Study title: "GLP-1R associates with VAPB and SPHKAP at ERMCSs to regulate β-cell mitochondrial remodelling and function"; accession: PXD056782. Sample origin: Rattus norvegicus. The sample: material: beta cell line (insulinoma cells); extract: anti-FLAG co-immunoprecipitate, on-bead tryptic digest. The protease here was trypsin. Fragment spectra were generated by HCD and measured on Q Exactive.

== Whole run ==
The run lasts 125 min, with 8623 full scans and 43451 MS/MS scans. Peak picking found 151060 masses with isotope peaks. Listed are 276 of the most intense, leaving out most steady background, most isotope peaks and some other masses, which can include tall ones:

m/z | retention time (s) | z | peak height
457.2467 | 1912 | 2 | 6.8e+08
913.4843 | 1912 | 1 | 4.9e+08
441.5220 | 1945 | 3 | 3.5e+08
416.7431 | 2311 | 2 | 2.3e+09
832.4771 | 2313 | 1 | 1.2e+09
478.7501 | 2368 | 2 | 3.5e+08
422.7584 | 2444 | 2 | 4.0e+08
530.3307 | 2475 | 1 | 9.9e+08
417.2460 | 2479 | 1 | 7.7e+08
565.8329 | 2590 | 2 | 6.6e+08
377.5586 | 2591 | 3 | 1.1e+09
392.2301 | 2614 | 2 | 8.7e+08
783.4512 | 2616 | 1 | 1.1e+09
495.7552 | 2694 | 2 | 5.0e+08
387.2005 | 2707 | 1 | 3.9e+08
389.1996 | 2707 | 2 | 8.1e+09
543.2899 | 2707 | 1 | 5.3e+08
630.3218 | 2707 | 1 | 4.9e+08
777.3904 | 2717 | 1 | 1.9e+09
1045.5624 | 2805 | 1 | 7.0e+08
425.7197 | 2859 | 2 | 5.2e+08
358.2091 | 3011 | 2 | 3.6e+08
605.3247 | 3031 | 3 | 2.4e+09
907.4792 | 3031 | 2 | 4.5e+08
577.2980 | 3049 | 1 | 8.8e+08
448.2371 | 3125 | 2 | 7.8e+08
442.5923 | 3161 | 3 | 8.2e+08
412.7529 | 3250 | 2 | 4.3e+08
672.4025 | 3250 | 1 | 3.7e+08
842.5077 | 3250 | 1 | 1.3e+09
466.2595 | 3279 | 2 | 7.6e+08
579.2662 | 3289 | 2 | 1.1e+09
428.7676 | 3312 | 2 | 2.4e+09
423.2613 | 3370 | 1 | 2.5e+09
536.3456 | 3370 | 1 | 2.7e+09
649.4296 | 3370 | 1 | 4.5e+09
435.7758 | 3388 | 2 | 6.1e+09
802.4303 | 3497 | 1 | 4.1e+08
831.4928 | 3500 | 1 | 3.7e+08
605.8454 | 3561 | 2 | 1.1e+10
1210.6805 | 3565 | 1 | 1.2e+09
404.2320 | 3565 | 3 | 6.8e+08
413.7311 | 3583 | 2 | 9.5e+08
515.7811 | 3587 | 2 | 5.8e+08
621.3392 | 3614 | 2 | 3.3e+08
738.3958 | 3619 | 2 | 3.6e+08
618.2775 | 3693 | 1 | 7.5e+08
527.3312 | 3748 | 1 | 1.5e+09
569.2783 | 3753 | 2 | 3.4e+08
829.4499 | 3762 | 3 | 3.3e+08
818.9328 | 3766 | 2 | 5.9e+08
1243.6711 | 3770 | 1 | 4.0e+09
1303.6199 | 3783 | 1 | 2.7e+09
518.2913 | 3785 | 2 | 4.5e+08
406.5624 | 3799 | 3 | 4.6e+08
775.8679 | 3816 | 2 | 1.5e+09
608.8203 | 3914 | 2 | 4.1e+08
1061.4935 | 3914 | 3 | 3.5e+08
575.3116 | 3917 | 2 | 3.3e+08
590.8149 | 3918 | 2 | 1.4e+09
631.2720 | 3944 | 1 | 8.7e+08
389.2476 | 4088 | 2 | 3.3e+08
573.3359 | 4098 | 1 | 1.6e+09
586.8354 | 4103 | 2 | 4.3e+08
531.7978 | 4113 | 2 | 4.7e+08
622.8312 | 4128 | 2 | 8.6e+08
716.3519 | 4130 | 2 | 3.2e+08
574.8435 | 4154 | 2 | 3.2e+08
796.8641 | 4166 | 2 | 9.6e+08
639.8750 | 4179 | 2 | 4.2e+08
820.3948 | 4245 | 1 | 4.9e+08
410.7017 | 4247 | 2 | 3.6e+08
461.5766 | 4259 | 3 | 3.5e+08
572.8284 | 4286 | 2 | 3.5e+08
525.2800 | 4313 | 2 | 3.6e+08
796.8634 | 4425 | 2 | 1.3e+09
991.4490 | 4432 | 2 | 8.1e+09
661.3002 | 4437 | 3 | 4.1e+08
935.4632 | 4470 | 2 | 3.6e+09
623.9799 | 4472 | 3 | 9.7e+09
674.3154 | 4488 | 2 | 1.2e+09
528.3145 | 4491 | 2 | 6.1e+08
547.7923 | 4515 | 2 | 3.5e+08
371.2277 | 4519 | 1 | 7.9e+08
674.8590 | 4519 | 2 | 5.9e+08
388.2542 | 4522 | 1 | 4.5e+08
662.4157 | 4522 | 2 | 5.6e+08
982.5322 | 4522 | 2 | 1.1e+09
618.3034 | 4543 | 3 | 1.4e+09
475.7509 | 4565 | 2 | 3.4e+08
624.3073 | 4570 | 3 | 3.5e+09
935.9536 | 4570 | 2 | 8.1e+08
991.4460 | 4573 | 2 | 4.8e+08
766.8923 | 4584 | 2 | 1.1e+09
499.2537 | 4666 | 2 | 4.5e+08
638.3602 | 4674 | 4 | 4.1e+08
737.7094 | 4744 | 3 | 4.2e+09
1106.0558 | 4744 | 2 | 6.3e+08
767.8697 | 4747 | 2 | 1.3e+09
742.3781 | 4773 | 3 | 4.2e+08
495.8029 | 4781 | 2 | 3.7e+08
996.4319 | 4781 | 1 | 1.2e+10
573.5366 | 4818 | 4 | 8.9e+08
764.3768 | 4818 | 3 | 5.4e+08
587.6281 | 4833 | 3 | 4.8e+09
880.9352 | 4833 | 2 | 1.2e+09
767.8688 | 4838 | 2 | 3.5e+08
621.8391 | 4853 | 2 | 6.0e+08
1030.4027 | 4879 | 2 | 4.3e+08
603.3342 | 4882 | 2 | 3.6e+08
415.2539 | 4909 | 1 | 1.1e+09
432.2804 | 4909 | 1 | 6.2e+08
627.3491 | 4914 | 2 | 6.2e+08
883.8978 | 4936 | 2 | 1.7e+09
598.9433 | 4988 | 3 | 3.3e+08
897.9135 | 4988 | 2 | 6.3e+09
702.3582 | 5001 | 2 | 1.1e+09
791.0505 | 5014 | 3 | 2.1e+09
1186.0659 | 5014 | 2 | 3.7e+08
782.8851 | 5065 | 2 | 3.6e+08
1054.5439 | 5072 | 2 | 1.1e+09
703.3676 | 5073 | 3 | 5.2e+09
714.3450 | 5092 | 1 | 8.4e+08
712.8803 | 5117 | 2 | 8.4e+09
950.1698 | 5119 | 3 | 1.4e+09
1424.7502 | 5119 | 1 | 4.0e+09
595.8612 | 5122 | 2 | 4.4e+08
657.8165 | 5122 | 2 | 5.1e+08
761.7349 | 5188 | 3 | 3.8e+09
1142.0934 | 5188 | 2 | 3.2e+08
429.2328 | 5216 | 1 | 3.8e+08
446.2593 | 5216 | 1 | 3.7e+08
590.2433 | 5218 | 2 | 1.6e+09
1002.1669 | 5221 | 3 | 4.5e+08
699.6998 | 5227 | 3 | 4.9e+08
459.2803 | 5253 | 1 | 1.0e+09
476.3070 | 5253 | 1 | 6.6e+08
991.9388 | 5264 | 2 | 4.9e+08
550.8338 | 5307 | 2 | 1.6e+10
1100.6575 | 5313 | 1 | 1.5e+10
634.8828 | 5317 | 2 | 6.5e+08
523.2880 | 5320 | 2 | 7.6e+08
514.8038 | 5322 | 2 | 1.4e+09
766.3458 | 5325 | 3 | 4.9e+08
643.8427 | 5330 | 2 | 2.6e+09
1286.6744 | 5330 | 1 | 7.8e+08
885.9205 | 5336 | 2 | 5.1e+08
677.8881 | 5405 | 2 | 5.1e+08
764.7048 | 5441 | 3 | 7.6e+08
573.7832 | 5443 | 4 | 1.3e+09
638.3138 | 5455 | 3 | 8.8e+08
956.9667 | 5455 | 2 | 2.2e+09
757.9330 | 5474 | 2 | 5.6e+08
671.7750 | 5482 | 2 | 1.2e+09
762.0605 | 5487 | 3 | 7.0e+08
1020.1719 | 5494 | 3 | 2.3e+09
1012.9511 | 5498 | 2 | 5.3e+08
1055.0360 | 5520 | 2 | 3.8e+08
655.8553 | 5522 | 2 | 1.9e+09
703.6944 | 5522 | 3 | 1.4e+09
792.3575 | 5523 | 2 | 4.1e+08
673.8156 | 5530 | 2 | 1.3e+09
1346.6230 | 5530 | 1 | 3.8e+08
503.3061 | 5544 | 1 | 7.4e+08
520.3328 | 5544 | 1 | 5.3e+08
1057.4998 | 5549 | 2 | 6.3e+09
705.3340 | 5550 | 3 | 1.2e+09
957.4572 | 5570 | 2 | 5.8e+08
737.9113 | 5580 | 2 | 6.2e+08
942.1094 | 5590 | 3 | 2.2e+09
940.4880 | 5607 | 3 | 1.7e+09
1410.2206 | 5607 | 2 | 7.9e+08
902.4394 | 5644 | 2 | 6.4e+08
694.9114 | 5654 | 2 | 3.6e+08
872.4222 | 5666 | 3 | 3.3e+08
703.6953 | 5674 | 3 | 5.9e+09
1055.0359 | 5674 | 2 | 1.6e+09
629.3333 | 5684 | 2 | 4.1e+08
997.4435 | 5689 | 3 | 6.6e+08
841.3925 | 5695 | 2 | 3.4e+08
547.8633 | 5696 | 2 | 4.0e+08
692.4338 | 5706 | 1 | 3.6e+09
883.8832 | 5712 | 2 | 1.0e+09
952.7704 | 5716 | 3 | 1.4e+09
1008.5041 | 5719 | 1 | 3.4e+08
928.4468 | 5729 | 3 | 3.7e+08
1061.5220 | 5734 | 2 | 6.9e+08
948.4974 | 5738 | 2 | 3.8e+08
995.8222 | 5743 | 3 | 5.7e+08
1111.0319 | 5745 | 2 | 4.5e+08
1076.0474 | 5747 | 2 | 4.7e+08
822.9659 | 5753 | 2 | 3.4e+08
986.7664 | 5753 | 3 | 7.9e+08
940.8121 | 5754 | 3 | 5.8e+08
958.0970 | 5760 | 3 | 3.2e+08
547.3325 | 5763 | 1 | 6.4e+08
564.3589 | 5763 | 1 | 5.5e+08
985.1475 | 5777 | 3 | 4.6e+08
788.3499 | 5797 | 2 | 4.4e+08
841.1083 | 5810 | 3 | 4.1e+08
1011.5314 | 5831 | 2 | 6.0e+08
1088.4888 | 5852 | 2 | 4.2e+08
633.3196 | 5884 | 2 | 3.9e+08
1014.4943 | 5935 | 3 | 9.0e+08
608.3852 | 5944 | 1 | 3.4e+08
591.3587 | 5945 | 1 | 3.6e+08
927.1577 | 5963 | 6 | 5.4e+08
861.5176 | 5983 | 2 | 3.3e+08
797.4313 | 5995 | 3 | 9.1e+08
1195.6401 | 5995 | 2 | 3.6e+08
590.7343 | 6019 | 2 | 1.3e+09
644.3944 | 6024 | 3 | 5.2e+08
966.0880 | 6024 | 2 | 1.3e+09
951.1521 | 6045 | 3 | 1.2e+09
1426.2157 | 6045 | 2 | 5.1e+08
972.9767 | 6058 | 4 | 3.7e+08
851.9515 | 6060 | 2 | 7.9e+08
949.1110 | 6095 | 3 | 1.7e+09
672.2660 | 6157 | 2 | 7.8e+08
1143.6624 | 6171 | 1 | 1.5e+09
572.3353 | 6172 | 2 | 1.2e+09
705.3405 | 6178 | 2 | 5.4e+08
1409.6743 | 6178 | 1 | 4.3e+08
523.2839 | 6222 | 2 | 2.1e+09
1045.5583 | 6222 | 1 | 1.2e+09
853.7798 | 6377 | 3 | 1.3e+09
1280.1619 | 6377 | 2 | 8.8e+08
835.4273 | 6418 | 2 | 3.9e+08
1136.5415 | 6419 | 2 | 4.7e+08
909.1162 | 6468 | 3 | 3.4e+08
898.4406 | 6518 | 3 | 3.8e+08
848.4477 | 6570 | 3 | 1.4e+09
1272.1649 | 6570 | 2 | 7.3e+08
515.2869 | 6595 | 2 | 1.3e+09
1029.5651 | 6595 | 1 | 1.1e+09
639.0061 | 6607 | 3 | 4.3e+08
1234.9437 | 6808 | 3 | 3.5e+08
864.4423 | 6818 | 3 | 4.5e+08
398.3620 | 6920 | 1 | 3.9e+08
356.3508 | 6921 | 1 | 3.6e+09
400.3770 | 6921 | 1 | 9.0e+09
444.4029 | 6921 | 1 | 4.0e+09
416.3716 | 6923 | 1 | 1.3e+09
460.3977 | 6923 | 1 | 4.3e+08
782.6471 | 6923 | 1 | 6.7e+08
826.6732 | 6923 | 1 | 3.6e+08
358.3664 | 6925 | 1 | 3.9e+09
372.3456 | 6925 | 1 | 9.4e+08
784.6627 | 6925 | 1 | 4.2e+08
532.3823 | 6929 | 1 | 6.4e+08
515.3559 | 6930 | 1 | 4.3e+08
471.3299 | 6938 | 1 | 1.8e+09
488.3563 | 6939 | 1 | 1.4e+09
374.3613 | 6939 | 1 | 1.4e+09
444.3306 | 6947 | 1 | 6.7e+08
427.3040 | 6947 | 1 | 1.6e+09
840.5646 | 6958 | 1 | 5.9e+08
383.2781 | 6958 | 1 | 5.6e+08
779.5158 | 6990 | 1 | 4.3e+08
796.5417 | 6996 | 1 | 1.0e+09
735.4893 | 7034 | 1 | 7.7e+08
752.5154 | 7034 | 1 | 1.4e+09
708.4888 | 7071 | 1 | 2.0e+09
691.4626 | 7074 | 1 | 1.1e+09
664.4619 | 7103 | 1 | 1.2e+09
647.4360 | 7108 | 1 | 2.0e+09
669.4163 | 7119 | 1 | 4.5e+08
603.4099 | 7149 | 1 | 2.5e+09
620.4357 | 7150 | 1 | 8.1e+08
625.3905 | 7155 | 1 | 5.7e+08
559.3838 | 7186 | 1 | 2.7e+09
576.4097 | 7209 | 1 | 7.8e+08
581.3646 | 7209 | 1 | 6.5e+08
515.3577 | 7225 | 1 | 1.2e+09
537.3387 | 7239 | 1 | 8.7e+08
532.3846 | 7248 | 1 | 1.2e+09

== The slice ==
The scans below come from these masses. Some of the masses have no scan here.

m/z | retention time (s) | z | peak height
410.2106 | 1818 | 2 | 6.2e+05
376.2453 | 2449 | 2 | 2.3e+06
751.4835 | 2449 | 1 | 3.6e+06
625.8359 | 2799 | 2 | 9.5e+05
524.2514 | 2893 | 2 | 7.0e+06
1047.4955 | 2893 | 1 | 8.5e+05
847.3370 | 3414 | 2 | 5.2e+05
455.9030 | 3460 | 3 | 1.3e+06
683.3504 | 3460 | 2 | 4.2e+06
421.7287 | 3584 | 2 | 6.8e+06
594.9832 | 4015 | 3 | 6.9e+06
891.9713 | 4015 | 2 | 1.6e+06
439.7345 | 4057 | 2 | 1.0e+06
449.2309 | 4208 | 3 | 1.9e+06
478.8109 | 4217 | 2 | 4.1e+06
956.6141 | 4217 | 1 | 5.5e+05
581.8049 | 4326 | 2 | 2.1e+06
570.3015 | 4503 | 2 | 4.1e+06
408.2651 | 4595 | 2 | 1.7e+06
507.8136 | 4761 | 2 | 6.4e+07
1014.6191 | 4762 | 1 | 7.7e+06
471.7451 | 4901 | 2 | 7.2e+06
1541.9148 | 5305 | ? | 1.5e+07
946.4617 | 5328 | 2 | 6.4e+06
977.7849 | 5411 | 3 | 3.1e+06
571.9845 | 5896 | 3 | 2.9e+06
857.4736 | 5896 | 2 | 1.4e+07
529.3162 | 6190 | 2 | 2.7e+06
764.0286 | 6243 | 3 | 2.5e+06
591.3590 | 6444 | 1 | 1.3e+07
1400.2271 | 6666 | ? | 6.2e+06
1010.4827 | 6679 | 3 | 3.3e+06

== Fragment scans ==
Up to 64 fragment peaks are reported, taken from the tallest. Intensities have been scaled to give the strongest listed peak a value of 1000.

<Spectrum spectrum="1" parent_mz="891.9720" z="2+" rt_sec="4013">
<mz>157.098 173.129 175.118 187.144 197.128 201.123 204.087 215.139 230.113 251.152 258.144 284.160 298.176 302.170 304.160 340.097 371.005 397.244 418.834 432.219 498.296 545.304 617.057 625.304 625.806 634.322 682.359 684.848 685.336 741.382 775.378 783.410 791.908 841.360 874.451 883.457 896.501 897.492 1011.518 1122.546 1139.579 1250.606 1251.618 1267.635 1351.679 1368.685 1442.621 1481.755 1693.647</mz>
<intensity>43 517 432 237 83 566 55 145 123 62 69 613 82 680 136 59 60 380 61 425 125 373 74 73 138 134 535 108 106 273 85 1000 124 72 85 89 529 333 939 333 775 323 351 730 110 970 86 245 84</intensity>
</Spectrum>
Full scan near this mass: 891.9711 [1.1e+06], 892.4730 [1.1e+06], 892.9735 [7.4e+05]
Best hit: SLTLTQQDITHLQER
Conf.: high
Ion assignments:
m/z 173.129: a2
m/z 175.118: y1
m/z 187.144: internal-LT-CO
m/z 197.128: internal-LT-H2O
m/z 201.123: b2
m/z 215.139: internal-LT
m/z 230.113: internal-TQ
m/z 284.160: b3-H2O
m/z 302.170: b3
m/z 304.160: y2
m/z 397.244: b4-H2O
m/z 432.219: y3
m/z 498.296: b5-H2O
m/z 545.304: y4
m/z 625.806: y10-NH3^2
m/z 634.322: y10^2
m/z 682.359: y5
m/z 684.848: y11^2
m/z 741.382: y12^2
m/z 783.410: y6
m/z 791.908: y13^2
m/z 883.457: prec-NH3^2
m/z 1011.518: y8
m/z 1122.546: y9-NH3
m/z 1139.579: y9
m/z 1250.606: y10-NH3
m/z 1251.618: y10-NH3 iso1
m/z 1267.635: y10
m/z 1368.685: y11
m/z 1481.755: y12

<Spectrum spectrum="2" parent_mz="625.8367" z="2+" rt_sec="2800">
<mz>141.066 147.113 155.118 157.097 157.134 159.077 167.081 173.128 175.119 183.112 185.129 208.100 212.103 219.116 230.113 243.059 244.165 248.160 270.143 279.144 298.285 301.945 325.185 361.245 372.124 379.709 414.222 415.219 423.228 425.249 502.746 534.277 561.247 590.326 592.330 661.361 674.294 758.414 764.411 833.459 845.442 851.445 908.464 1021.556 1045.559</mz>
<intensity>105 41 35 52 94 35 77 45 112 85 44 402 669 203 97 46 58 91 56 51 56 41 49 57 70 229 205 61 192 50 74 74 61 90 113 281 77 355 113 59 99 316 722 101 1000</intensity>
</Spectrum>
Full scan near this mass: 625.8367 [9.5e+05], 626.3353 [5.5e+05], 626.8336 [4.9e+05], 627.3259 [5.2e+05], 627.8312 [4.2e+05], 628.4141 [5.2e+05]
Best hit: GTALGSTASGSITK
Conf.: fairly high
Ion assignments:
m/z 141.066: b2-H2O
m/z 147.113: y1
m/z 159.077: b2
m/z 212.103: b3-H2O
m/z 230.113: b3
m/z 248.160: y2
m/z 325.185: b4-H2O
m/z 361.245: y3
m/z 592.330: y6
m/z 764.411: y8
m/z 851.445: y9
m/z 908.464: y10
m/z 1021.556: y11

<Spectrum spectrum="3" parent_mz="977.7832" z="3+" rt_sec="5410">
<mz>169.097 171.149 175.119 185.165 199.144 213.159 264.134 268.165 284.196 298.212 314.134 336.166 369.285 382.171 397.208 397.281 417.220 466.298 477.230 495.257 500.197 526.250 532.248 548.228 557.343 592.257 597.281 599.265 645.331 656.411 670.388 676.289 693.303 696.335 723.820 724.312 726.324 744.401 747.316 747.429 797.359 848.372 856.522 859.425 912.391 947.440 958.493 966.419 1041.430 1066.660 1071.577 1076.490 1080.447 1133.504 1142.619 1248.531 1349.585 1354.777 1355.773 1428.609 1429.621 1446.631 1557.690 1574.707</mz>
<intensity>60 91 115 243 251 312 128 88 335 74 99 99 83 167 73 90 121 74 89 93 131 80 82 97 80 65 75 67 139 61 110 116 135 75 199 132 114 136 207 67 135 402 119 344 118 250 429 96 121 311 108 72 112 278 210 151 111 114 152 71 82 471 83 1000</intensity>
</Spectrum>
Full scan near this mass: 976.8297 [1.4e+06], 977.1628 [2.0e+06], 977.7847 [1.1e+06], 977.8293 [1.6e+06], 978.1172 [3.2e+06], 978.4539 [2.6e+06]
Best hit: VVVPAVEEAEADEFPTDGEVTAQEEDR
Conf.: high
Ion assignments:
m/z 171.149: a2
m/z 175.119: y1
m/z 199.144: b2
m/z 268.165: internal-VPA
m/z 298.212: b3
m/z 314.134: internal-PTD
m/z 397.208: internal-PAVE
m/z 466.298: b5
m/z 500.197: internal-PTDGE
m/z 526.250: internal-PAVEE
m/z 548.228: y4
m/z 599.265: internal-PTDGEV
m/z 676.289: y5
m/z 723.820: y13^2
m/z 797.359: y14^2
m/z 848.372: y7
m/z 947.440: y8
m/z 1076.490: y9
m/z 1133.504: y10
m/z 1248.531: y11
m/z 1349.585: y12
m/z 1428.609: y13-H2O
m/z 1429.621: y13-H2O iso1
m/z 1446.631: y13

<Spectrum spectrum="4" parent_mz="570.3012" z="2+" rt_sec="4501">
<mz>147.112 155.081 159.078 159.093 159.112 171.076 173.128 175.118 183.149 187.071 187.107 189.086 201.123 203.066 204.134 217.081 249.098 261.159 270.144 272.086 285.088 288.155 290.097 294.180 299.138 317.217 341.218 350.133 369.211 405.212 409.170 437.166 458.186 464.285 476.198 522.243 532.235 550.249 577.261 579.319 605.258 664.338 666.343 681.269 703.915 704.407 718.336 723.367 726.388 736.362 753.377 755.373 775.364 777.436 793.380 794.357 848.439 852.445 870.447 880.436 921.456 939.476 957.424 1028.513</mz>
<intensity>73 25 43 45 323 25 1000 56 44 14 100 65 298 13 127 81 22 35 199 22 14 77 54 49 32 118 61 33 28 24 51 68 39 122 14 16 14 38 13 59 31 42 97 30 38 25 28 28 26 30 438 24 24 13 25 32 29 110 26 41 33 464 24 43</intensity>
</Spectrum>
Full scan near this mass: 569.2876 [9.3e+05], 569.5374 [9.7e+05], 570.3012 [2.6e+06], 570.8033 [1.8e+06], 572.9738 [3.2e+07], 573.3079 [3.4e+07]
Best hit: SLSVSSDFLGK
Conf.: high
Ion assignments:
m/z 147.112: y1
m/z 173.128: a2
m/z 187.107: y2-NH3
m/z 201.123: b2
m/z 203.066: internal-SD
m/z 204.134: y2
m/z 261.159: internal-FL
m/z 270.144: b3-H2O
m/z 272.086: internal-SSD-H2O
m/z 288.155: b3
m/z 290.097: internal-SSD
m/z 317.217: y3
m/z 350.133: internal-SDF
m/z 369.211: b4-H2O
m/z 437.166: internal-SSDF
m/z 464.285: y4
m/z 666.343: y6
m/z 753.377: y7
m/z 852.445: y8
m/z 939.476: y9

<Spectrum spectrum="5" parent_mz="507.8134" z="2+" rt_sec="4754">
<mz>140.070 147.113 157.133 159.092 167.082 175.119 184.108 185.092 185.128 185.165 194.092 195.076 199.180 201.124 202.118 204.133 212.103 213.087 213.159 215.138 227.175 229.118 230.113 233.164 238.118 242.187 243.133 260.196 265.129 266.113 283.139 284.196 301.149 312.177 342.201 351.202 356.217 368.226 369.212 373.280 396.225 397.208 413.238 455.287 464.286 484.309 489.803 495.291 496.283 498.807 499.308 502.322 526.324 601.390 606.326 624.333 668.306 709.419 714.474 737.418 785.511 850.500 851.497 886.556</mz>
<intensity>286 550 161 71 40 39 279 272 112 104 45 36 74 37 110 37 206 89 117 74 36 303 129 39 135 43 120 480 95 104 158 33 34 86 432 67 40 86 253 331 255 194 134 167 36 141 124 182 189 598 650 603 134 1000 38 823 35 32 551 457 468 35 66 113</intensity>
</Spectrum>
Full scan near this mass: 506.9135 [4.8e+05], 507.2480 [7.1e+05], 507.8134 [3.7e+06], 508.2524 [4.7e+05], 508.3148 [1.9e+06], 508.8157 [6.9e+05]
Best hit: QTALVELLK
Conf.: high
Ion assignments:
m/z 147.113: y1
m/z 157.133: internal-AL-CO
m/z 185.128: internal-AL
m/z 185.165: internal-LV-CO
m/z 199.180: internal-LL-CO
m/z 201.124: internal-VE-CO
m/z 202.118: a2
m/z 212.103: b2-H2O
m/z 213.087: b2-NH3
m/z 213.159: internal-LV
m/z 215.138: internal-EL-CO
m/z 227.175: internal-LL
m/z 229.118: internal-VE
m/z 230.113: b2
m/z 242.187: y2-H2O
m/z 243.133: internal-EL
m/z 260.196: y2
m/z 283.139: b3-H2O
m/z 284.196: internal-ALV
m/z 301.149: b3
m/z 342.201: internal-LVE
m/z 356.217: internal-ELL
m/z 373.280: y3
m/z 396.225: b4-H2O
m/z 397.208: b4-NH3
m/z 413.238: internal-ALVE
m/z 455.287: internal-LVEL
m/z 484.309: y4-H2O
m/z 495.291: b5-H2O
m/z 498.807: prec-H2O^2
m/z 499.308: prec-H2O^2 iso1
m/z 502.322: y4
m/z 601.390: y5
m/z 624.333: b6-H2O
m/z 714.474: y6
m/z 737.418: b7-H2O
m/z 785.511: y7
m/z 850.500: b8-H2O
m/z 886.556: y8

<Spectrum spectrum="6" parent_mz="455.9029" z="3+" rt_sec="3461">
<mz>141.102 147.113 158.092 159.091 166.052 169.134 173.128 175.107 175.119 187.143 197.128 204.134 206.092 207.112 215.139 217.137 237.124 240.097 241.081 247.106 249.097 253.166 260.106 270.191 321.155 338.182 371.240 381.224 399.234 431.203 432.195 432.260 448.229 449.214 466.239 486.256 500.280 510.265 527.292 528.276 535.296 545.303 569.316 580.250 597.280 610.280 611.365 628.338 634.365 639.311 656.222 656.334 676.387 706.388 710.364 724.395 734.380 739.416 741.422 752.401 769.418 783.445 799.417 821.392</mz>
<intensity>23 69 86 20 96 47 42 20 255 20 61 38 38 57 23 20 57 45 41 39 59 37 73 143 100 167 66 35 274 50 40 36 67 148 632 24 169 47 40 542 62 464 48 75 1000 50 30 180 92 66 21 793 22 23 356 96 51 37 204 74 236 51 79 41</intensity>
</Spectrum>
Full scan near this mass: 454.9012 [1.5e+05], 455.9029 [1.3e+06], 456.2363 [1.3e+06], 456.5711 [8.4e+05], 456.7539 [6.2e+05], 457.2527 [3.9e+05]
Best hit: RLEEQLMQYR
Conf.: high
Ion assignments:
m/z 158.092: y1-NH3
m/z 175.119: y1
m/z 253.166: b2-NH3
m/z 260.106: internal-MQ
m/z 270.191: b2
m/z 321.155: y2-NH3
m/z 338.182: y2
m/z 371.240: a3
m/z 381.224: b3-H2O
m/z 399.234: b3
m/z 448.229: y3-H2O
m/z 449.214: y3-NH3
m/z 466.239: y3
m/z 500.280: a4
m/z 510.265: b4-H2O
m/z 528.276: b4
m/z 580.250: y4-NH3
m/z 597.280: y4
m/z 628.338: a5
m/z 639.311: b5-NH3
m/z 656.334: b5
m/z 710.364: y5
m/z 741.422: a6
m/z 769.418: b6
m/z 821.392: y6-NH3

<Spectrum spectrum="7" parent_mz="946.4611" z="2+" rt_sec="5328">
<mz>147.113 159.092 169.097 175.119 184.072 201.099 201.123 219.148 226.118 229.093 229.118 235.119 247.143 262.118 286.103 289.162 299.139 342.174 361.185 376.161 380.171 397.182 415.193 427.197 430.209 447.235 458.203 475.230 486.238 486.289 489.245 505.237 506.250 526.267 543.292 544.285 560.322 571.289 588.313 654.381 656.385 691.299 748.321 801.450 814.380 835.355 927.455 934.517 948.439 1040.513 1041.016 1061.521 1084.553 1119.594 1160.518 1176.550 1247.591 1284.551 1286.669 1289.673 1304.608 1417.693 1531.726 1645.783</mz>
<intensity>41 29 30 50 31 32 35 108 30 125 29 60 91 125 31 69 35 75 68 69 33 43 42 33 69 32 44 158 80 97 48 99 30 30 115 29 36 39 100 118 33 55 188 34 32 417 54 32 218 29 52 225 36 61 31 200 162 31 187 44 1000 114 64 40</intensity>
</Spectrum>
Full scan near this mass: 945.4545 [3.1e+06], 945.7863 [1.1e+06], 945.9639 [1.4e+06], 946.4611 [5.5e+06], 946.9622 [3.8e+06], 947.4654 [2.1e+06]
Best hit: VFNNIGADLLSGGESENR
Conf.: high
Ion assignments:
m/z 175.119: y1
m/z 201.099: internal-NN-CO
m/z 201.123: internal-LS
m/z 219.148: a2
m/z 229.093: internal-NN
m/z 229.118: internal-DL
m/z 247.143: b2
m/z 262.118: internal-FN
m/z 289.162: y2
m/z 342.174: internal-NNI
m/z 361.185: b3
m/z 376.161: internal-FNN
m/z 447.235: a4
m/z 458.203: b4-NH3
m/z 475.230: b4
m/z 489.245: internal-FNNI
m/z 505.237: y4
m/z 560.322: a5
m/z 571.289: b5-NH3
m/z 588.313: b5
m/z 691.299: y6
m/z 748.321: y7
m/z 814.380: b8-NH3
m/z 835.355: y8
m/z 927.455: b9-NH3
m/z 948.439: y9
m/z 1061.521: y10
m/z 1176.550: y11
m/z 1247.591: y12
m/z 1304.608: y13
m/z 1417.693: y14
m/z 1531.726: y15
m/z 1645.783: y16

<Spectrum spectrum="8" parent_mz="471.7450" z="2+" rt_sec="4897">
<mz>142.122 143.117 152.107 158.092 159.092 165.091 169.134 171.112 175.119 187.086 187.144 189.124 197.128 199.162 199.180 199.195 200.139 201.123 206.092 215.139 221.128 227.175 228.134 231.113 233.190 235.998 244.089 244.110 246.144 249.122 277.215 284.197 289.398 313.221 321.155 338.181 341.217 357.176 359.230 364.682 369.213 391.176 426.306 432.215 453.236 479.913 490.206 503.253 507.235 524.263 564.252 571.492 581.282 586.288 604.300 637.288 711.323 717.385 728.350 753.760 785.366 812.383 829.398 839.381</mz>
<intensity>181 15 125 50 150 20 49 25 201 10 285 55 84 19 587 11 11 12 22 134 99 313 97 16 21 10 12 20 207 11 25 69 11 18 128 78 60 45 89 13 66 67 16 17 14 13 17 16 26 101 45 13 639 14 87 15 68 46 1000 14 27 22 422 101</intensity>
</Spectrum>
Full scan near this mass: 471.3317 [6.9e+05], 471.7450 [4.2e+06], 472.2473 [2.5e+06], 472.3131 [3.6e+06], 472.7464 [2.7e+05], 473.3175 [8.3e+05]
Best hit: LTFGWYR
Conf.: high
Ion assignments:
m/z 158.092: y1-NH3
m/z 159.092: Imm-W
m/z 175.119: y1
m/z 187.144: a2
m/z 197.128: b2-H2O
m/z 215.139: b2
m/z 221.128: internal-TF-CO
m/z 231.113: internal-TF-H2O
m/z 249.122: internal-TF
m/z 321.155: y2-NH3
m/z 338.181: y2
m/z 364.682: y5^2
m/z 391.176: internal-FGW
m/z 507.235: y3-NH3
m/z 524.263: y3
m/z 564.252: y4-NH3
m/z 581.282: y4
m/z 711.323: y5-NH3
m/z 728.350: y5
m/z 829.398: y6

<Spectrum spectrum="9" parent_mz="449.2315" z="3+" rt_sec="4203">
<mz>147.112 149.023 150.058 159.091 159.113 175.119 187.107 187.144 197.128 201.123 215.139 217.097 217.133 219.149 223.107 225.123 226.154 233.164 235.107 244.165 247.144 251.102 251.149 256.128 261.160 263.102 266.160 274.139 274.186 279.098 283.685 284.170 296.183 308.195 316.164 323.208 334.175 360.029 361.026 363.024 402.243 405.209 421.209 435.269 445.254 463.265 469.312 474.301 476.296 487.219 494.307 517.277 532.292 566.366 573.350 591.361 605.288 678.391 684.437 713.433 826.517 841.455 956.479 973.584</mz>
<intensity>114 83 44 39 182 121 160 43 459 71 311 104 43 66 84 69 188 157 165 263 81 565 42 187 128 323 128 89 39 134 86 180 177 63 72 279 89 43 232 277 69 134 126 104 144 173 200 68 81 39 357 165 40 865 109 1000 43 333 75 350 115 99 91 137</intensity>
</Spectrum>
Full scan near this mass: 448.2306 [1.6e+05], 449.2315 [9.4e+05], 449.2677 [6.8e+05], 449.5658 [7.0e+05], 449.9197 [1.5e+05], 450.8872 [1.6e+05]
Best hit: ELFDYSPPLHK
Conf.: high
Ion assignments:
m/z 147.112: y1
m/z 215.139: a2
m/z 225.123: b2-H2O
m/z 266.160: y2-H2O
m/z 284.170: y2
m/z 296.183: y5^2
m/z 308.195: internal-PPL
m/z 445.254: internal-PPLH
m/z 476.296: y4-H2O
m/z 487.219: b4-H2O
m/z 494.307: y4
m/z 591.361: y5
m/z 678.391: y6
m/z 841.455: y7
m/z 956.479: y8

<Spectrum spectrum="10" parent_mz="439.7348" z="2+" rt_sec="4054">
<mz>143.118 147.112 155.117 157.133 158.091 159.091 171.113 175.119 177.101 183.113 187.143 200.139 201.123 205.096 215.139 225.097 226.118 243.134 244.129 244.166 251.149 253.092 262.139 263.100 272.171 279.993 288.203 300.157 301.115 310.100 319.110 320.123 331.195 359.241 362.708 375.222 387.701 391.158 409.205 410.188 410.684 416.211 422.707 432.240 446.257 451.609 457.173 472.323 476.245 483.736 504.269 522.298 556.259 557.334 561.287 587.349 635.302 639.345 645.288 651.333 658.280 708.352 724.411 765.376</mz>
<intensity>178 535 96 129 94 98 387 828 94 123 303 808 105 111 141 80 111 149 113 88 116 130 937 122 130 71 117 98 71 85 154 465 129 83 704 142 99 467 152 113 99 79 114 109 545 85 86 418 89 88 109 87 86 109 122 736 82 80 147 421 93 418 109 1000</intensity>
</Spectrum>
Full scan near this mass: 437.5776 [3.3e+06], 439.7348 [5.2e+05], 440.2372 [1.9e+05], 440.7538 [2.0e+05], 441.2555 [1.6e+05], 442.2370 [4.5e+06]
Best hit: LGFDAIDK
Conf.: high
Ion assignments:
m/z 143.118: a2
m/z 147.112: y1
m/z 171.113: b2
m/z 244.129: y2-H2O
m/z 262.139: y2
m/z 300.157: internal-DAI
m/z 320.123: internal-GFD
m/z 375.222: y3
m/z 391.158: internal-GFDA
m/z 446.257: y4
m/z 561.287: y5
m/z 708.352: y6
m/z 765.376: y7

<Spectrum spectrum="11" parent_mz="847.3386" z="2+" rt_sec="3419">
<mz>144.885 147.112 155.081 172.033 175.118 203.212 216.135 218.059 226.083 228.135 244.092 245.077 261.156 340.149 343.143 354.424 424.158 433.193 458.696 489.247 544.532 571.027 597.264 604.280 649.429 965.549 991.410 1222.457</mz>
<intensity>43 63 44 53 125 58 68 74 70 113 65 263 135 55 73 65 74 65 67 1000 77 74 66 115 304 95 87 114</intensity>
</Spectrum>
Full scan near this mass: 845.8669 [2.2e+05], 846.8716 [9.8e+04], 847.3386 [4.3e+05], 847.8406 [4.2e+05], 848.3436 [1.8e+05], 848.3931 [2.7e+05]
Best hit: EDLNCQEEEDPMNK
Conf.: high
Ion assignments:
m/z 147.112: y1
m/z 218.059: internal-NC
m/z 228.135: internal-LN
m/z 245.077: b2
m/z 261.156: y2
m/z 340.149: b3-H2O
m/z 343.143: internal-PMN
m/z 489.247: y4
m/z 604.280: y5
m/z 991.410: y8
m/z 1222.457: y10

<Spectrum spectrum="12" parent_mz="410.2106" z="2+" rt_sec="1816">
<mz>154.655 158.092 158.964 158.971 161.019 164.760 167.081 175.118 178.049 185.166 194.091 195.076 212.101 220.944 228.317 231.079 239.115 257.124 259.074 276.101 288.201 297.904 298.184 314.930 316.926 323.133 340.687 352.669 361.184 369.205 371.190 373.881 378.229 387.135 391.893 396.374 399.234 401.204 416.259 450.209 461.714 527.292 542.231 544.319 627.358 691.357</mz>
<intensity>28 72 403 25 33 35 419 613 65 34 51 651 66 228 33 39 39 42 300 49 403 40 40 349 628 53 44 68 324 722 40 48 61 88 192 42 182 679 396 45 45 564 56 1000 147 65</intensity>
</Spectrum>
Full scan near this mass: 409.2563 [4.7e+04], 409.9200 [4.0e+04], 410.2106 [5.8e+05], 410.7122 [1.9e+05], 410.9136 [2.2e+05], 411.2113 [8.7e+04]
Best hit: MSGQQLR
Conf.: fairly high
Ion assignments:
m/z 158.092: y1-NH3
m/z 175.118: y1
m/z 257.124: internal-QQ
m/z 276.101: b3
m/z 288.201: y2
m/z 387.135: b4-NH3
m/z 399.234: y3-NH3
m/z 401.204: prec-H2O^2
m/z 416.259: y3
m/z 527.292: y4-NH3
m/z 544.319: y4

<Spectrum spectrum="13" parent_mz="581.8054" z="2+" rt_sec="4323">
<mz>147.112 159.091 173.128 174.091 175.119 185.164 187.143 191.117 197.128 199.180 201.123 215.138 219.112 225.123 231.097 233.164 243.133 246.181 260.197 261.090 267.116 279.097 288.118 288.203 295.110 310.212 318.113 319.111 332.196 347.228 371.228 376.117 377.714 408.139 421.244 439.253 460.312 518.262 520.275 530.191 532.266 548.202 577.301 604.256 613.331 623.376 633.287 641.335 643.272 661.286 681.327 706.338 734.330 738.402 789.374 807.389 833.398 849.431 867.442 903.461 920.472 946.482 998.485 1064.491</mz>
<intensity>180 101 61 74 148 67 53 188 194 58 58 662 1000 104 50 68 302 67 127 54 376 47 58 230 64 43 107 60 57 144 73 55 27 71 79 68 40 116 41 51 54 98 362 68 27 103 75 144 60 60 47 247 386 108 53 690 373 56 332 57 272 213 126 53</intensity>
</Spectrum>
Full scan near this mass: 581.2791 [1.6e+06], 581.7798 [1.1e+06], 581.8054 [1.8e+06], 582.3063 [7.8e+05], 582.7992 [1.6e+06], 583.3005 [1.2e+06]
Best hit: ELITEGMEIK
Conf.: high
Ion assignments:
m/z 147.112: y1
m/z 215.138: a2
m/z 225.123: b2-H2O
m/z 243.133: b2
m/z 260.197: y2
m/z 288.118: internal-TEG
m/z 318.113: internal-EGM
m/z 371.228: y3-H2O
m/z 439.253: b4-H2O
m/z 520.275: y4
m/z 577.301: y5
m/z 706.338: y6
m/z 789.374: y7-H2O
m/z 807.389: y7
m/z 920.472: y8
m/z 998.485: b9-H2O
Probably co-isolated: AFIVTDDDIR, 2+, precursor 582.80. Ions: y1 175.119, b2 219.112, y2 288.203, b3 332.196, y6 734.330, y7 833.398, y8 946.482

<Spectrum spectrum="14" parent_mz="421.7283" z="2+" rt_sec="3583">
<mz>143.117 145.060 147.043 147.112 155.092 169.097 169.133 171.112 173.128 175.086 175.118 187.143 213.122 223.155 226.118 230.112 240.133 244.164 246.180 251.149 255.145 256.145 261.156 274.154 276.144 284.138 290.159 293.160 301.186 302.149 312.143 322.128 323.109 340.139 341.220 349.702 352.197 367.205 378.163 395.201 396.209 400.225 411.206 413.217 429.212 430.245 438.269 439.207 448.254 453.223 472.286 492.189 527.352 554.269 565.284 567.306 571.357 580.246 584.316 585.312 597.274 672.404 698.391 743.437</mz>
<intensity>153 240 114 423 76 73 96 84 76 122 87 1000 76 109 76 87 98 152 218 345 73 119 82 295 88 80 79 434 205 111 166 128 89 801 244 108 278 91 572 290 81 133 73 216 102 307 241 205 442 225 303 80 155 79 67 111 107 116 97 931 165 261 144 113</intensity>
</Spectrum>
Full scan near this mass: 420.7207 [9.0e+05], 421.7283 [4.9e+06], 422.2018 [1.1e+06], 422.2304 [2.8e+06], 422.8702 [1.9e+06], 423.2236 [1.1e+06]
Best hit: SVAHVCVK
Conf.: medium
Ion assignments:
m/z 147.112: y1
m/z 169.097: b2-H2O
m/z 240.133: b3-H2O
m/z 246.180: y2
m/z 293.160: y5^2
m/z 302.149: internal-VCV
m/z 340.139: internal-HVC
m/z 367.205: a4
m/z 395.201: b4
m/z 413.217: prec-NH3^2
m/z 430.245: y4-H2O
m/z 439.207: internal-HVCV
m/z 448.254: y4
m/z 585.312: y5
m/z 597.274: b6

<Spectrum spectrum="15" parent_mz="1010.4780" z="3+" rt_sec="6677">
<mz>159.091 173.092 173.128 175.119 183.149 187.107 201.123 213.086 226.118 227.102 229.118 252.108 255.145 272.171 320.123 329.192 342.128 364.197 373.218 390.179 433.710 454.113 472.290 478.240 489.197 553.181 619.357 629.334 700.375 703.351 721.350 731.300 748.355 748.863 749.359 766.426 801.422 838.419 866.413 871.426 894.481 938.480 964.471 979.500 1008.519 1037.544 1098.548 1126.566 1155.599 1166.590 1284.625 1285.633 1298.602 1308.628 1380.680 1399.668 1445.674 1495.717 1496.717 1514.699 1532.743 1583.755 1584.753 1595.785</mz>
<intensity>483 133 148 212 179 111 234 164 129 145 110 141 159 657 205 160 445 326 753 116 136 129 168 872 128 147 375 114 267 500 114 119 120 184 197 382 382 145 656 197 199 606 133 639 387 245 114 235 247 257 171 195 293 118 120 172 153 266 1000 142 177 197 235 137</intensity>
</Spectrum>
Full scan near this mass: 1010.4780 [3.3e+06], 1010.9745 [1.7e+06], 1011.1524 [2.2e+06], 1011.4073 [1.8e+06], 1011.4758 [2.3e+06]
Best hit: (+43.01)-ALHNPQYIFGDFSPDEFNQFFVTPR
Conf.: low
Ion assignments:
m/z 175.119: y1
m/z 255.145: y2-NH3
m/z 272.171: y2
m/z 320.123: internal-FGD
m/z 342.128: internal-PDE
m/z 373.218: y3
m/z 390.179: internal-FNQ
m/z 472.290: y4
m/z 489.197: internal-PDEF
m/z 619.357: y5
m/z 731.300: internal-PDEFNQ
m/z 748.863: y12^2
m/z 749.359: y12^2 iso1
m/z 766.426: y6
m/z 894.481: y7
m/z 1008.519: y8
m/z 1155.599: y9
m/z 1166.590: b10-H2O
m/z 1284.625: y10
m/z 1285.633: y10 iso1
m/z 1399.668: y11
m/z 1496.717: y12
m/z 1583.755: y13
m/z 1584.753: y13 iso1

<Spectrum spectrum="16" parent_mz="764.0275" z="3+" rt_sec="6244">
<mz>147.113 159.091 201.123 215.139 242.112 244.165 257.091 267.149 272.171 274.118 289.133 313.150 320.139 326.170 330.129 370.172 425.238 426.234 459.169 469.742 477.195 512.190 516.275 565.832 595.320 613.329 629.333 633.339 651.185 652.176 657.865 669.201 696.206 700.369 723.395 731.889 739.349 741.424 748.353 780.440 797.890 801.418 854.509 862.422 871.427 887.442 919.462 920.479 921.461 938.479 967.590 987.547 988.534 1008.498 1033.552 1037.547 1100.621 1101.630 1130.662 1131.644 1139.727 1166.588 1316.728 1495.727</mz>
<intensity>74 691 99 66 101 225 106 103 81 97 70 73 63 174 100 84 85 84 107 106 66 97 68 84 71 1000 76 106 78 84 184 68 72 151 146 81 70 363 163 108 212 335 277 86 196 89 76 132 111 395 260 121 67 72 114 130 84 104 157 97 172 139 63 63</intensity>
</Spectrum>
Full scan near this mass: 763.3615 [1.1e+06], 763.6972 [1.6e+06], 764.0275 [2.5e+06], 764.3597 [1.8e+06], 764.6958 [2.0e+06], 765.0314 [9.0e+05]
Best hit: QFSWFVDDVEVHTAQTQPR
Conf.: fairly high
Ion assignments:
m/z 159.091: Imm-W
m/z 272.171: y2
m/z 330.129: internal-VDD
m/z 459.169: internal-DDVE
m/z 469.742: y8^2
m/z 477.195: internal-FVDD
m/z 629.333: y5
m/z 633.339: y11^2
m/z 700.369: y6
m/z 739.349: y13-H2O^2
m/z 748.353: y13^2
m/z 797.890: y14^2
m/z 801.418: y7
m/z 862.422: y15-H2O^2
m/z 871.427: y15^2
m/z 920.479: y8-H2O
m/z 921.461: y8-NH3
m/z 938.479: y8
m/z 1037.547: y9
m/z 1166.588: y10
m/z 1495.727: y13

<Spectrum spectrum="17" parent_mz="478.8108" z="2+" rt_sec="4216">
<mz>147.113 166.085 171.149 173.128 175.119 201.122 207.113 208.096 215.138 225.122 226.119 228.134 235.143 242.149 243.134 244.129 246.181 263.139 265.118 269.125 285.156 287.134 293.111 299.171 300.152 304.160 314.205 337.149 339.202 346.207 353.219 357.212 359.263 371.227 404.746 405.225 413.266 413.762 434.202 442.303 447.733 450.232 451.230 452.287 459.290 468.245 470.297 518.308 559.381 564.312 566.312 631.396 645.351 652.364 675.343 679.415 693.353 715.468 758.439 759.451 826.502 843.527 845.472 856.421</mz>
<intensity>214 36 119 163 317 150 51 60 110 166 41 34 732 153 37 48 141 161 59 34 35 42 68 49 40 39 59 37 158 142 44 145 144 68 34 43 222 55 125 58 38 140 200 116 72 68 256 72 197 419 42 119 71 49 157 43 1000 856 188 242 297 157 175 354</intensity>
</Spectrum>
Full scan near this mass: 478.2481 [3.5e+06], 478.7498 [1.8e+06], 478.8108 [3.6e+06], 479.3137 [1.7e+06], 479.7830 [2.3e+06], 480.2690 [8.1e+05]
Best hit: IQGVSLLVK
Conf.: high
Ion assignments:
m/z 147.113: y1
m/z 225.122: b2-NH3
m/z 226.119: internal-GVS-H2O
m/z 242.149: b2
m/z 244.129: internal-GVS
m/z 246.181: y2
m/z 285.156: internal-QGV
m/z 299.171: b3
m/z 357.212: internal-GVSL
m/z 359.263: y3
m/z 413.266: y8-H2O^2
m/z 468.245: b5-NH3
m/z 470.297: prec-NH3^2
m/z 559.381: y5
m/z 715.468: y7
m/z 826.502: y8-NH3
m/z 843.527: y8
Probably co-isolated: ISLADIAQK, 2+, precursor 479.78. Ions: b2 201.122, b3 314.205, y3 346.207, y4 459.290, y6 645.351, y7 758.439, y8 845.472

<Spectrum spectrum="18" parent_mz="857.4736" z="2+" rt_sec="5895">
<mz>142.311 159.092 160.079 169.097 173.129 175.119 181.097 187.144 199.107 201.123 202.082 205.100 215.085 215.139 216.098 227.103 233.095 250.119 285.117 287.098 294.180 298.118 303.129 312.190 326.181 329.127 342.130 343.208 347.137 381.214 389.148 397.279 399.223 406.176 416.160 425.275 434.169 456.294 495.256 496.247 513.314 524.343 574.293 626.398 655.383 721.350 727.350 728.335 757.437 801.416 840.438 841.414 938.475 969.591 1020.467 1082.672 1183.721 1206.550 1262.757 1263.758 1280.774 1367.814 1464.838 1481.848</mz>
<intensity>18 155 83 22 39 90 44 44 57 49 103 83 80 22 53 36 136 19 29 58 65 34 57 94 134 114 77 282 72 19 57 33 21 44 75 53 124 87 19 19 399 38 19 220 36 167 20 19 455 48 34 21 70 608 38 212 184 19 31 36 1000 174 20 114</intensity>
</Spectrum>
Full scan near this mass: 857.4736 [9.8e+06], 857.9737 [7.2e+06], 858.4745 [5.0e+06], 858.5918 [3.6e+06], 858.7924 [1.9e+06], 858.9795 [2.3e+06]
Best hit: MTNSPTLIVMIGLPAR
Conf.: high
Ion assignments:
m/z 169.097: internal-PA
m/z 175.119: y1
m/z 181.097: internal-PT-H2O
m/z 187.144: internal-TL-CO
m/z 199.107: internal-PT
m/z 202.082: internal-NS
m/z 205.100: a2
m/z 215.085: b2-H2O
m/z 215.139: internal-TL
m/z 216.098: internal-TN
m/z 233.095: b2
m/z 285.117: internal-TNS-H2O
m/z 294.180: internal-PTL-H2O
m/z 303.129: internal-TNS
m/z 312.190: internal-PTL
m/z 326.181: y3-NH3
m/z 329.127: b3-H2O
m/z 343.208: y3
m/z 347.137: b3
m/z 399.223: internal-SPTL
m/z 406.176: a4
m/z 416.160: b4-H2O
m/z 425.275: internal-PTLI
m/z 434.169: b4
m/z 456.294: y4
m/z 513.314: y5
m/z 524.343: internal-PTLIV
m/z 626.398: y6
m/z 655.383: internal-PTLIVM
m/z 727.350: b7-H2O
m/z 757.437: y7
m/z 841.414: b8-NH3
m/z 969.591: y9
m/z 1082.672: y10
m/z 1183.721: y11
m/z 1262.757: y12-H2O
m/z 1263.758: y12-NH3
m/z 1280.774: y12
m/z 1367.814: y13
m/z 1481.848: y14

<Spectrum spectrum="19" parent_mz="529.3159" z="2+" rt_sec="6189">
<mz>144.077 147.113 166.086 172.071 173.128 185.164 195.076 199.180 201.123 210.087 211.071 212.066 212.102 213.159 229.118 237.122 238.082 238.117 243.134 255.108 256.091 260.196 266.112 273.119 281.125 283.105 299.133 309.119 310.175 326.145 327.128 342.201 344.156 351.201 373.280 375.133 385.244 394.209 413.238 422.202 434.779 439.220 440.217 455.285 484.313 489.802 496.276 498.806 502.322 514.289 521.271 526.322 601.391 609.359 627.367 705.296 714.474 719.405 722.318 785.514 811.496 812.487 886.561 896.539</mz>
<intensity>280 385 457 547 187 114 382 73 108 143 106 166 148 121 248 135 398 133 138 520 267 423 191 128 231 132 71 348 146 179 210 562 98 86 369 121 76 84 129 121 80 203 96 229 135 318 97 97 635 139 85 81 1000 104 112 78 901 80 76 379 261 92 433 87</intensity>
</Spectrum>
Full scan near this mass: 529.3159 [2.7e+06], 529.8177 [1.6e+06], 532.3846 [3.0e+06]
Against scan 5, this peptide measures about 43.01 Da heavier. Recurring here: that scan's y1, y2, y3, y4, y5, y6, y7 and y8. Shifted by that mass: scan 5's b2 to 273.119, b3 to 344.156.
Best hit: (+43.01)-QTALVELLK
Conf.: fairly high
Ion assignments:
m/z 144.077: a1
m/z 147.113: y1
m/z 172.071: b1
m/z 185.164: internal-LV-CO
m/z 201.123: internal-VE-CO
m/z 213.159: internal-LV
m/z 229.118: internal-VE
m/z 243.134: internal-EL
m/z 255.108: b2-H2O
m/z 256.091: b2-NH3
m/z 260.196: y2
m/z 273.119: b2
m/z 326.145: b3-H2O
m/z 327.128: b3-NH3
m/z 342.201: internal-LVE
m/z 344.156: b3
m/z 373.280: y3
m/z 385.244: internal-TALV
m/z 413.238: internal-ALVE
m/z 434.779: y8-H2O^2
m/z 440.217: b4-NH3
m/z 455.285: internal-LVEL
m/z 484.313: y4-H2O
m/z 502.322: y4
m/z 601.391: y5
m/z 714.474: y6
m/z 785.514: y7
m/z 886.561: y8

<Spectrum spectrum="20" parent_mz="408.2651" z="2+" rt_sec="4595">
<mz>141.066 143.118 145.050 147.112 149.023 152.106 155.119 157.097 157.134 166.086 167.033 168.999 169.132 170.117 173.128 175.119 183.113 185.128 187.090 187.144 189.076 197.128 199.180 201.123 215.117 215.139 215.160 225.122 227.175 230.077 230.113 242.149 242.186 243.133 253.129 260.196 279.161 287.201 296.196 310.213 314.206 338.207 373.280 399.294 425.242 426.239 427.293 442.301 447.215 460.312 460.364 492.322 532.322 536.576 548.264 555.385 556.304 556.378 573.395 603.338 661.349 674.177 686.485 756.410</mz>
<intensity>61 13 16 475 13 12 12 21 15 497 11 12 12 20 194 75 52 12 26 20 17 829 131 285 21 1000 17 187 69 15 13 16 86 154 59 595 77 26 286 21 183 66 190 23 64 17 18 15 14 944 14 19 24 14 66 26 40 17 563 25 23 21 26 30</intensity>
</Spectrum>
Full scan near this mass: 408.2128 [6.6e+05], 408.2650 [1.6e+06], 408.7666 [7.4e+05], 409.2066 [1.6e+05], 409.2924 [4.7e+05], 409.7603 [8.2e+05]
Best hit: ELLSIIK
Conf.: fairly high
Ion assignments:
m/z 147.112: y1
m/z 173.128: internal-LS-CO
m/z 183.113: internal-LS-H2O
m/z 199.180: internal-LL-CO
m/z 201.123: internal-LS
m/z 215.139: a2
m/z 225.122: b2-H2O
m/z 227.175: internal-LL
m/z 242.186: y2-H2O
m/z 243.133: b2
m/z 260.196: y2
m/z 287.201: y5^2
m/z 296.196: internal-LLS-H2O
m/z 314.206: internal-LLS
m/z 338.207: b3-H2O
m/z 373.280: y3
m/z 425.242: b4-H2O
m/z 427.293: internal-LLSI
m/z 442.301: y4-H2O
m/z 460.312: y4
m/z 555.385: y5-H2O
m/z 573.395: y5
m/z 686.485: y6

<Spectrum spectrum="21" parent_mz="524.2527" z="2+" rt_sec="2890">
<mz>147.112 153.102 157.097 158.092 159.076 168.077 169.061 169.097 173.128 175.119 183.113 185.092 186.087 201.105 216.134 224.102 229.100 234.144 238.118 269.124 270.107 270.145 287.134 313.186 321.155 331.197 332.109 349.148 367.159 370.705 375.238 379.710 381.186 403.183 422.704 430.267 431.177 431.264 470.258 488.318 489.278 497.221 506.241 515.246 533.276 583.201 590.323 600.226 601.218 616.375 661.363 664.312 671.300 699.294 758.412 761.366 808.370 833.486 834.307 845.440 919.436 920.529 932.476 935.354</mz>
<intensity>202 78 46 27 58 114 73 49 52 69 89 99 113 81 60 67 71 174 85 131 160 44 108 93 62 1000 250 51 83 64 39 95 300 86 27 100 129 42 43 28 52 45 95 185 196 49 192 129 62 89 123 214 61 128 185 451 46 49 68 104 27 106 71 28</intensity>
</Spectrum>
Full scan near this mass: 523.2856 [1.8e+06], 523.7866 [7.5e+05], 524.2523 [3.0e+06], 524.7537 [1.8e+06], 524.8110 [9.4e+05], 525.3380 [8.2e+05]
Best hit: QGTPMCVPSK
Conf.: high
Ion assignments:
m/z 147.112: y1
m/z 157.097: internal-PS-CO
m/z 158.092: a2
m/z 159.076: internal-GT
m/z 168.077: b2-H2O
m/z 169.061: b2-NH3
m/z 185.092: internal-PS
m/z 186.087: b2
m/z 201.105: internal-PM-CO
m/z 216.134: y2-H2O
m/z 229.100: internal-PM
m/z 234.144: y2
m/z 269.124: b3-H2O
m/z 270.107: b3-NH3
m/z 287.134: b3
m/z 313.186: y3-H2O
m/z 331.197: y3
m/z 332.109: internal-PMC
m/z 367.159: b4-NH3
m/z 381.186: y7^2
m/z 422.704: y8-H2O^2
m/z 430.267: y4
m/z 431.177: internal-PMCV
m/z 497.221: b5-H2O
m/z 515.246: prec-H2O^2
m/z 533.276: y5
m/z 600.226: b6-H2O
m/z 664.312: y6
m/z 699.294: b7-H2O
m/z 761.366: y7
m/z 919.436: y9

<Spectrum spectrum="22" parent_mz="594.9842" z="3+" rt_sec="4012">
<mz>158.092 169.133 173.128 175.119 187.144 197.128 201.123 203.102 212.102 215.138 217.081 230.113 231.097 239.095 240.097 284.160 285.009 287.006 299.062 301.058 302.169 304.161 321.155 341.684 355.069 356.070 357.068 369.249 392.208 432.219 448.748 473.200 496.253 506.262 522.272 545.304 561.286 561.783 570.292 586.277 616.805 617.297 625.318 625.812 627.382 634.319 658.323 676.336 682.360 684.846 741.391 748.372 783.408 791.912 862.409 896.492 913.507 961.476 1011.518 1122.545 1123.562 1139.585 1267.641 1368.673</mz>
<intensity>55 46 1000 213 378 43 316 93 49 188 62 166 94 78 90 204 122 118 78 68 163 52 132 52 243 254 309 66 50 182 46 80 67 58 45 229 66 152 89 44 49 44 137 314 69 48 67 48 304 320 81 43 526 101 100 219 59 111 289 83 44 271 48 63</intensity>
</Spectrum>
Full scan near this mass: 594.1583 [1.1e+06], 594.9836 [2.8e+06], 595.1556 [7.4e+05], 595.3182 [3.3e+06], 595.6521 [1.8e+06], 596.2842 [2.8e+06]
The same neutral mass as scan 1, at another charge and at about the same time. The peaks in common include that scan's y8, y9, y10, y10^2, y11, y11^2, y12^2 and y13^2.
Best hit: SLTLTQQDITHLQER
Conf.: high
Ion assignments:
m/z 158.092: y1-NH3
m/z 173.128: a2
m/z 175.119: y1
m/z 187.144: internal-LT-CO
m/z 197.128: internal-LT-H2O
m/z 201.123: b2
m/z 212.102: internal-TQ-H2O
m/z 215.138: internal-LT
m/z 230.113: internal-TQ
m/z 284.160: b3-H2O
m/z 302.169: b3
m/z 304.161: y2
m/z 341.684: y5^2
m/z 392.208: y6^2
m/z 432.219: y3
m/z 448.748: y7^2
m/z 473.200: internal-TQQD
m/z 506.262: y8^2
m/z 545.304: y4
m/z 561.286: y9-H2O^2
m/z 561.783: y9-NH3^2
m/z 570.292: y9^2
m/z 625.318: y10-H2O^2
m/z 625.812: y10-NH3^2
m/z 634.319: y10^2
m/z 676.336: y11-NH3^2
m/z 682.360: y5
m/z 684.846: y11^2
m/z 741.391: y12^2
m/z 783.408: y6
m/z 791.912: y13^2
m/z 896.492: y7
m/z 1011.518: y8
m/z 1122.545: y9-NH3
m/z 1139.585: y9
m/z 1267.641: y10
m/z 1368.673: y11

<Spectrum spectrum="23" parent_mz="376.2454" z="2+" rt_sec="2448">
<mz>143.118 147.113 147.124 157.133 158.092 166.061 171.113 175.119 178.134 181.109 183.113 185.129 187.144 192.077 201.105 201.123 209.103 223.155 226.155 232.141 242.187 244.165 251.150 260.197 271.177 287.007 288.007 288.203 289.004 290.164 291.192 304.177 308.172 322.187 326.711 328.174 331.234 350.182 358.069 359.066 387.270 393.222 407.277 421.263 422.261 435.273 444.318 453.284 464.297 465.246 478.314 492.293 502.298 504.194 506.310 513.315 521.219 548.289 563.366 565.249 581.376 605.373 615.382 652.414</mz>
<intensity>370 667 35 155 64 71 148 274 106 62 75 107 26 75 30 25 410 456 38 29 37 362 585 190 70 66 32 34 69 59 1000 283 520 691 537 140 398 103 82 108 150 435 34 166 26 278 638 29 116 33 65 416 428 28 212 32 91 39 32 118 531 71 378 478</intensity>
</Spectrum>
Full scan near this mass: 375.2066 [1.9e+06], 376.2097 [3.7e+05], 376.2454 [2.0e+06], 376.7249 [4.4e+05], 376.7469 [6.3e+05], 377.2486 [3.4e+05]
Best hit: VAHLALK
Conf.: high
Ion assignments:
m/z 143.118: a2
m/z 147.113: y1
m/z 157.133: internal-LA-CO
m/z 171.113: b2
m/z 181.109: internal-AH-CO
m/z 185.129: internal-LA
m/z 209.103: internal-AH
m/z 223.155: internal-HL-CO
m/z 242.187: y2-H2O
m/z 251.150: internal-HL
m/z 260.197: y2
m/z 290.164: b3-H2O
m/z 291.192: y5^2
m/z 308.172: b3
m/z 322.187: internal-AHL
m/z 326.711: y6^2
m/z 331.234: y3
m/z 393.222: internal-AHLA
m/z 435.273: internal-HLAL
m/z 444.318: y4
m/z 464.297: a5
m/z 492.293: b5
m/z 581.376: y5
m/z 605.373: b6
m/z 652.414: y6

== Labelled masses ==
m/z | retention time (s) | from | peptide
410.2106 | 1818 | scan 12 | MSGQQLR
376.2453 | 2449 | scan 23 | VAHLALK
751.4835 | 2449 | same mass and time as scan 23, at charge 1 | VAHLALK
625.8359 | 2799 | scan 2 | GTALGSTASGSITK
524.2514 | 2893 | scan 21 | QGTPMCVPSK
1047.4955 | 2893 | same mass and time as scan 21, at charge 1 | QGTPMCVPSK
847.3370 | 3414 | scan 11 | EDLNCQEEEDPMNK
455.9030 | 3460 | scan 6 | RLEEQLMQYR
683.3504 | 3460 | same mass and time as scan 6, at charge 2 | RLEEQLMQYR
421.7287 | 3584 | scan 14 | SVAHVCVK (uncertain)
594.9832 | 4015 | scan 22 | SLTLTQQDITHLQER
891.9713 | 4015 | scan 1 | SLTLTQQDITHLQER
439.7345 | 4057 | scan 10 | LGFDAIDK
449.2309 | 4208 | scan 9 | ELFDYSPPLHK
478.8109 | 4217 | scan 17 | IQGVSLLVK
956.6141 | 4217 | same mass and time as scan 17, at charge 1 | IQGVSLLVK
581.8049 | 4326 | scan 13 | ELITEGMEIK
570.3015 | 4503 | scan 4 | SLSVSSDFLGK
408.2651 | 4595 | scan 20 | ELLSIIK
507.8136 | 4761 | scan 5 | QTALVELLK
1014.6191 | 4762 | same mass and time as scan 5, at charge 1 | QTALVELLK
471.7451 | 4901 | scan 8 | LTFGWYR
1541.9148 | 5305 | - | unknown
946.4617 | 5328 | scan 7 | VFNNIGADLLSGGESENR
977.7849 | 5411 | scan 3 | VVVPAVEEAEADEFPTDGEVTAQEEDR
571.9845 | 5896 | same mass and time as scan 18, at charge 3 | MTNSPTLIVMIGLPAR
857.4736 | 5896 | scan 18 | MTNSPTLIVMIGLPAR
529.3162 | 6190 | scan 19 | (+43.01)-QTALVELLK
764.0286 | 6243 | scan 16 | QFSWFVDDVEVHTAQTQPR
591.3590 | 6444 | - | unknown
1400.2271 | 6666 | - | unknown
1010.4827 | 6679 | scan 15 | (+43.01)-ALHNPQYIFGDFSPDEFNQFFVTPR (uncertain)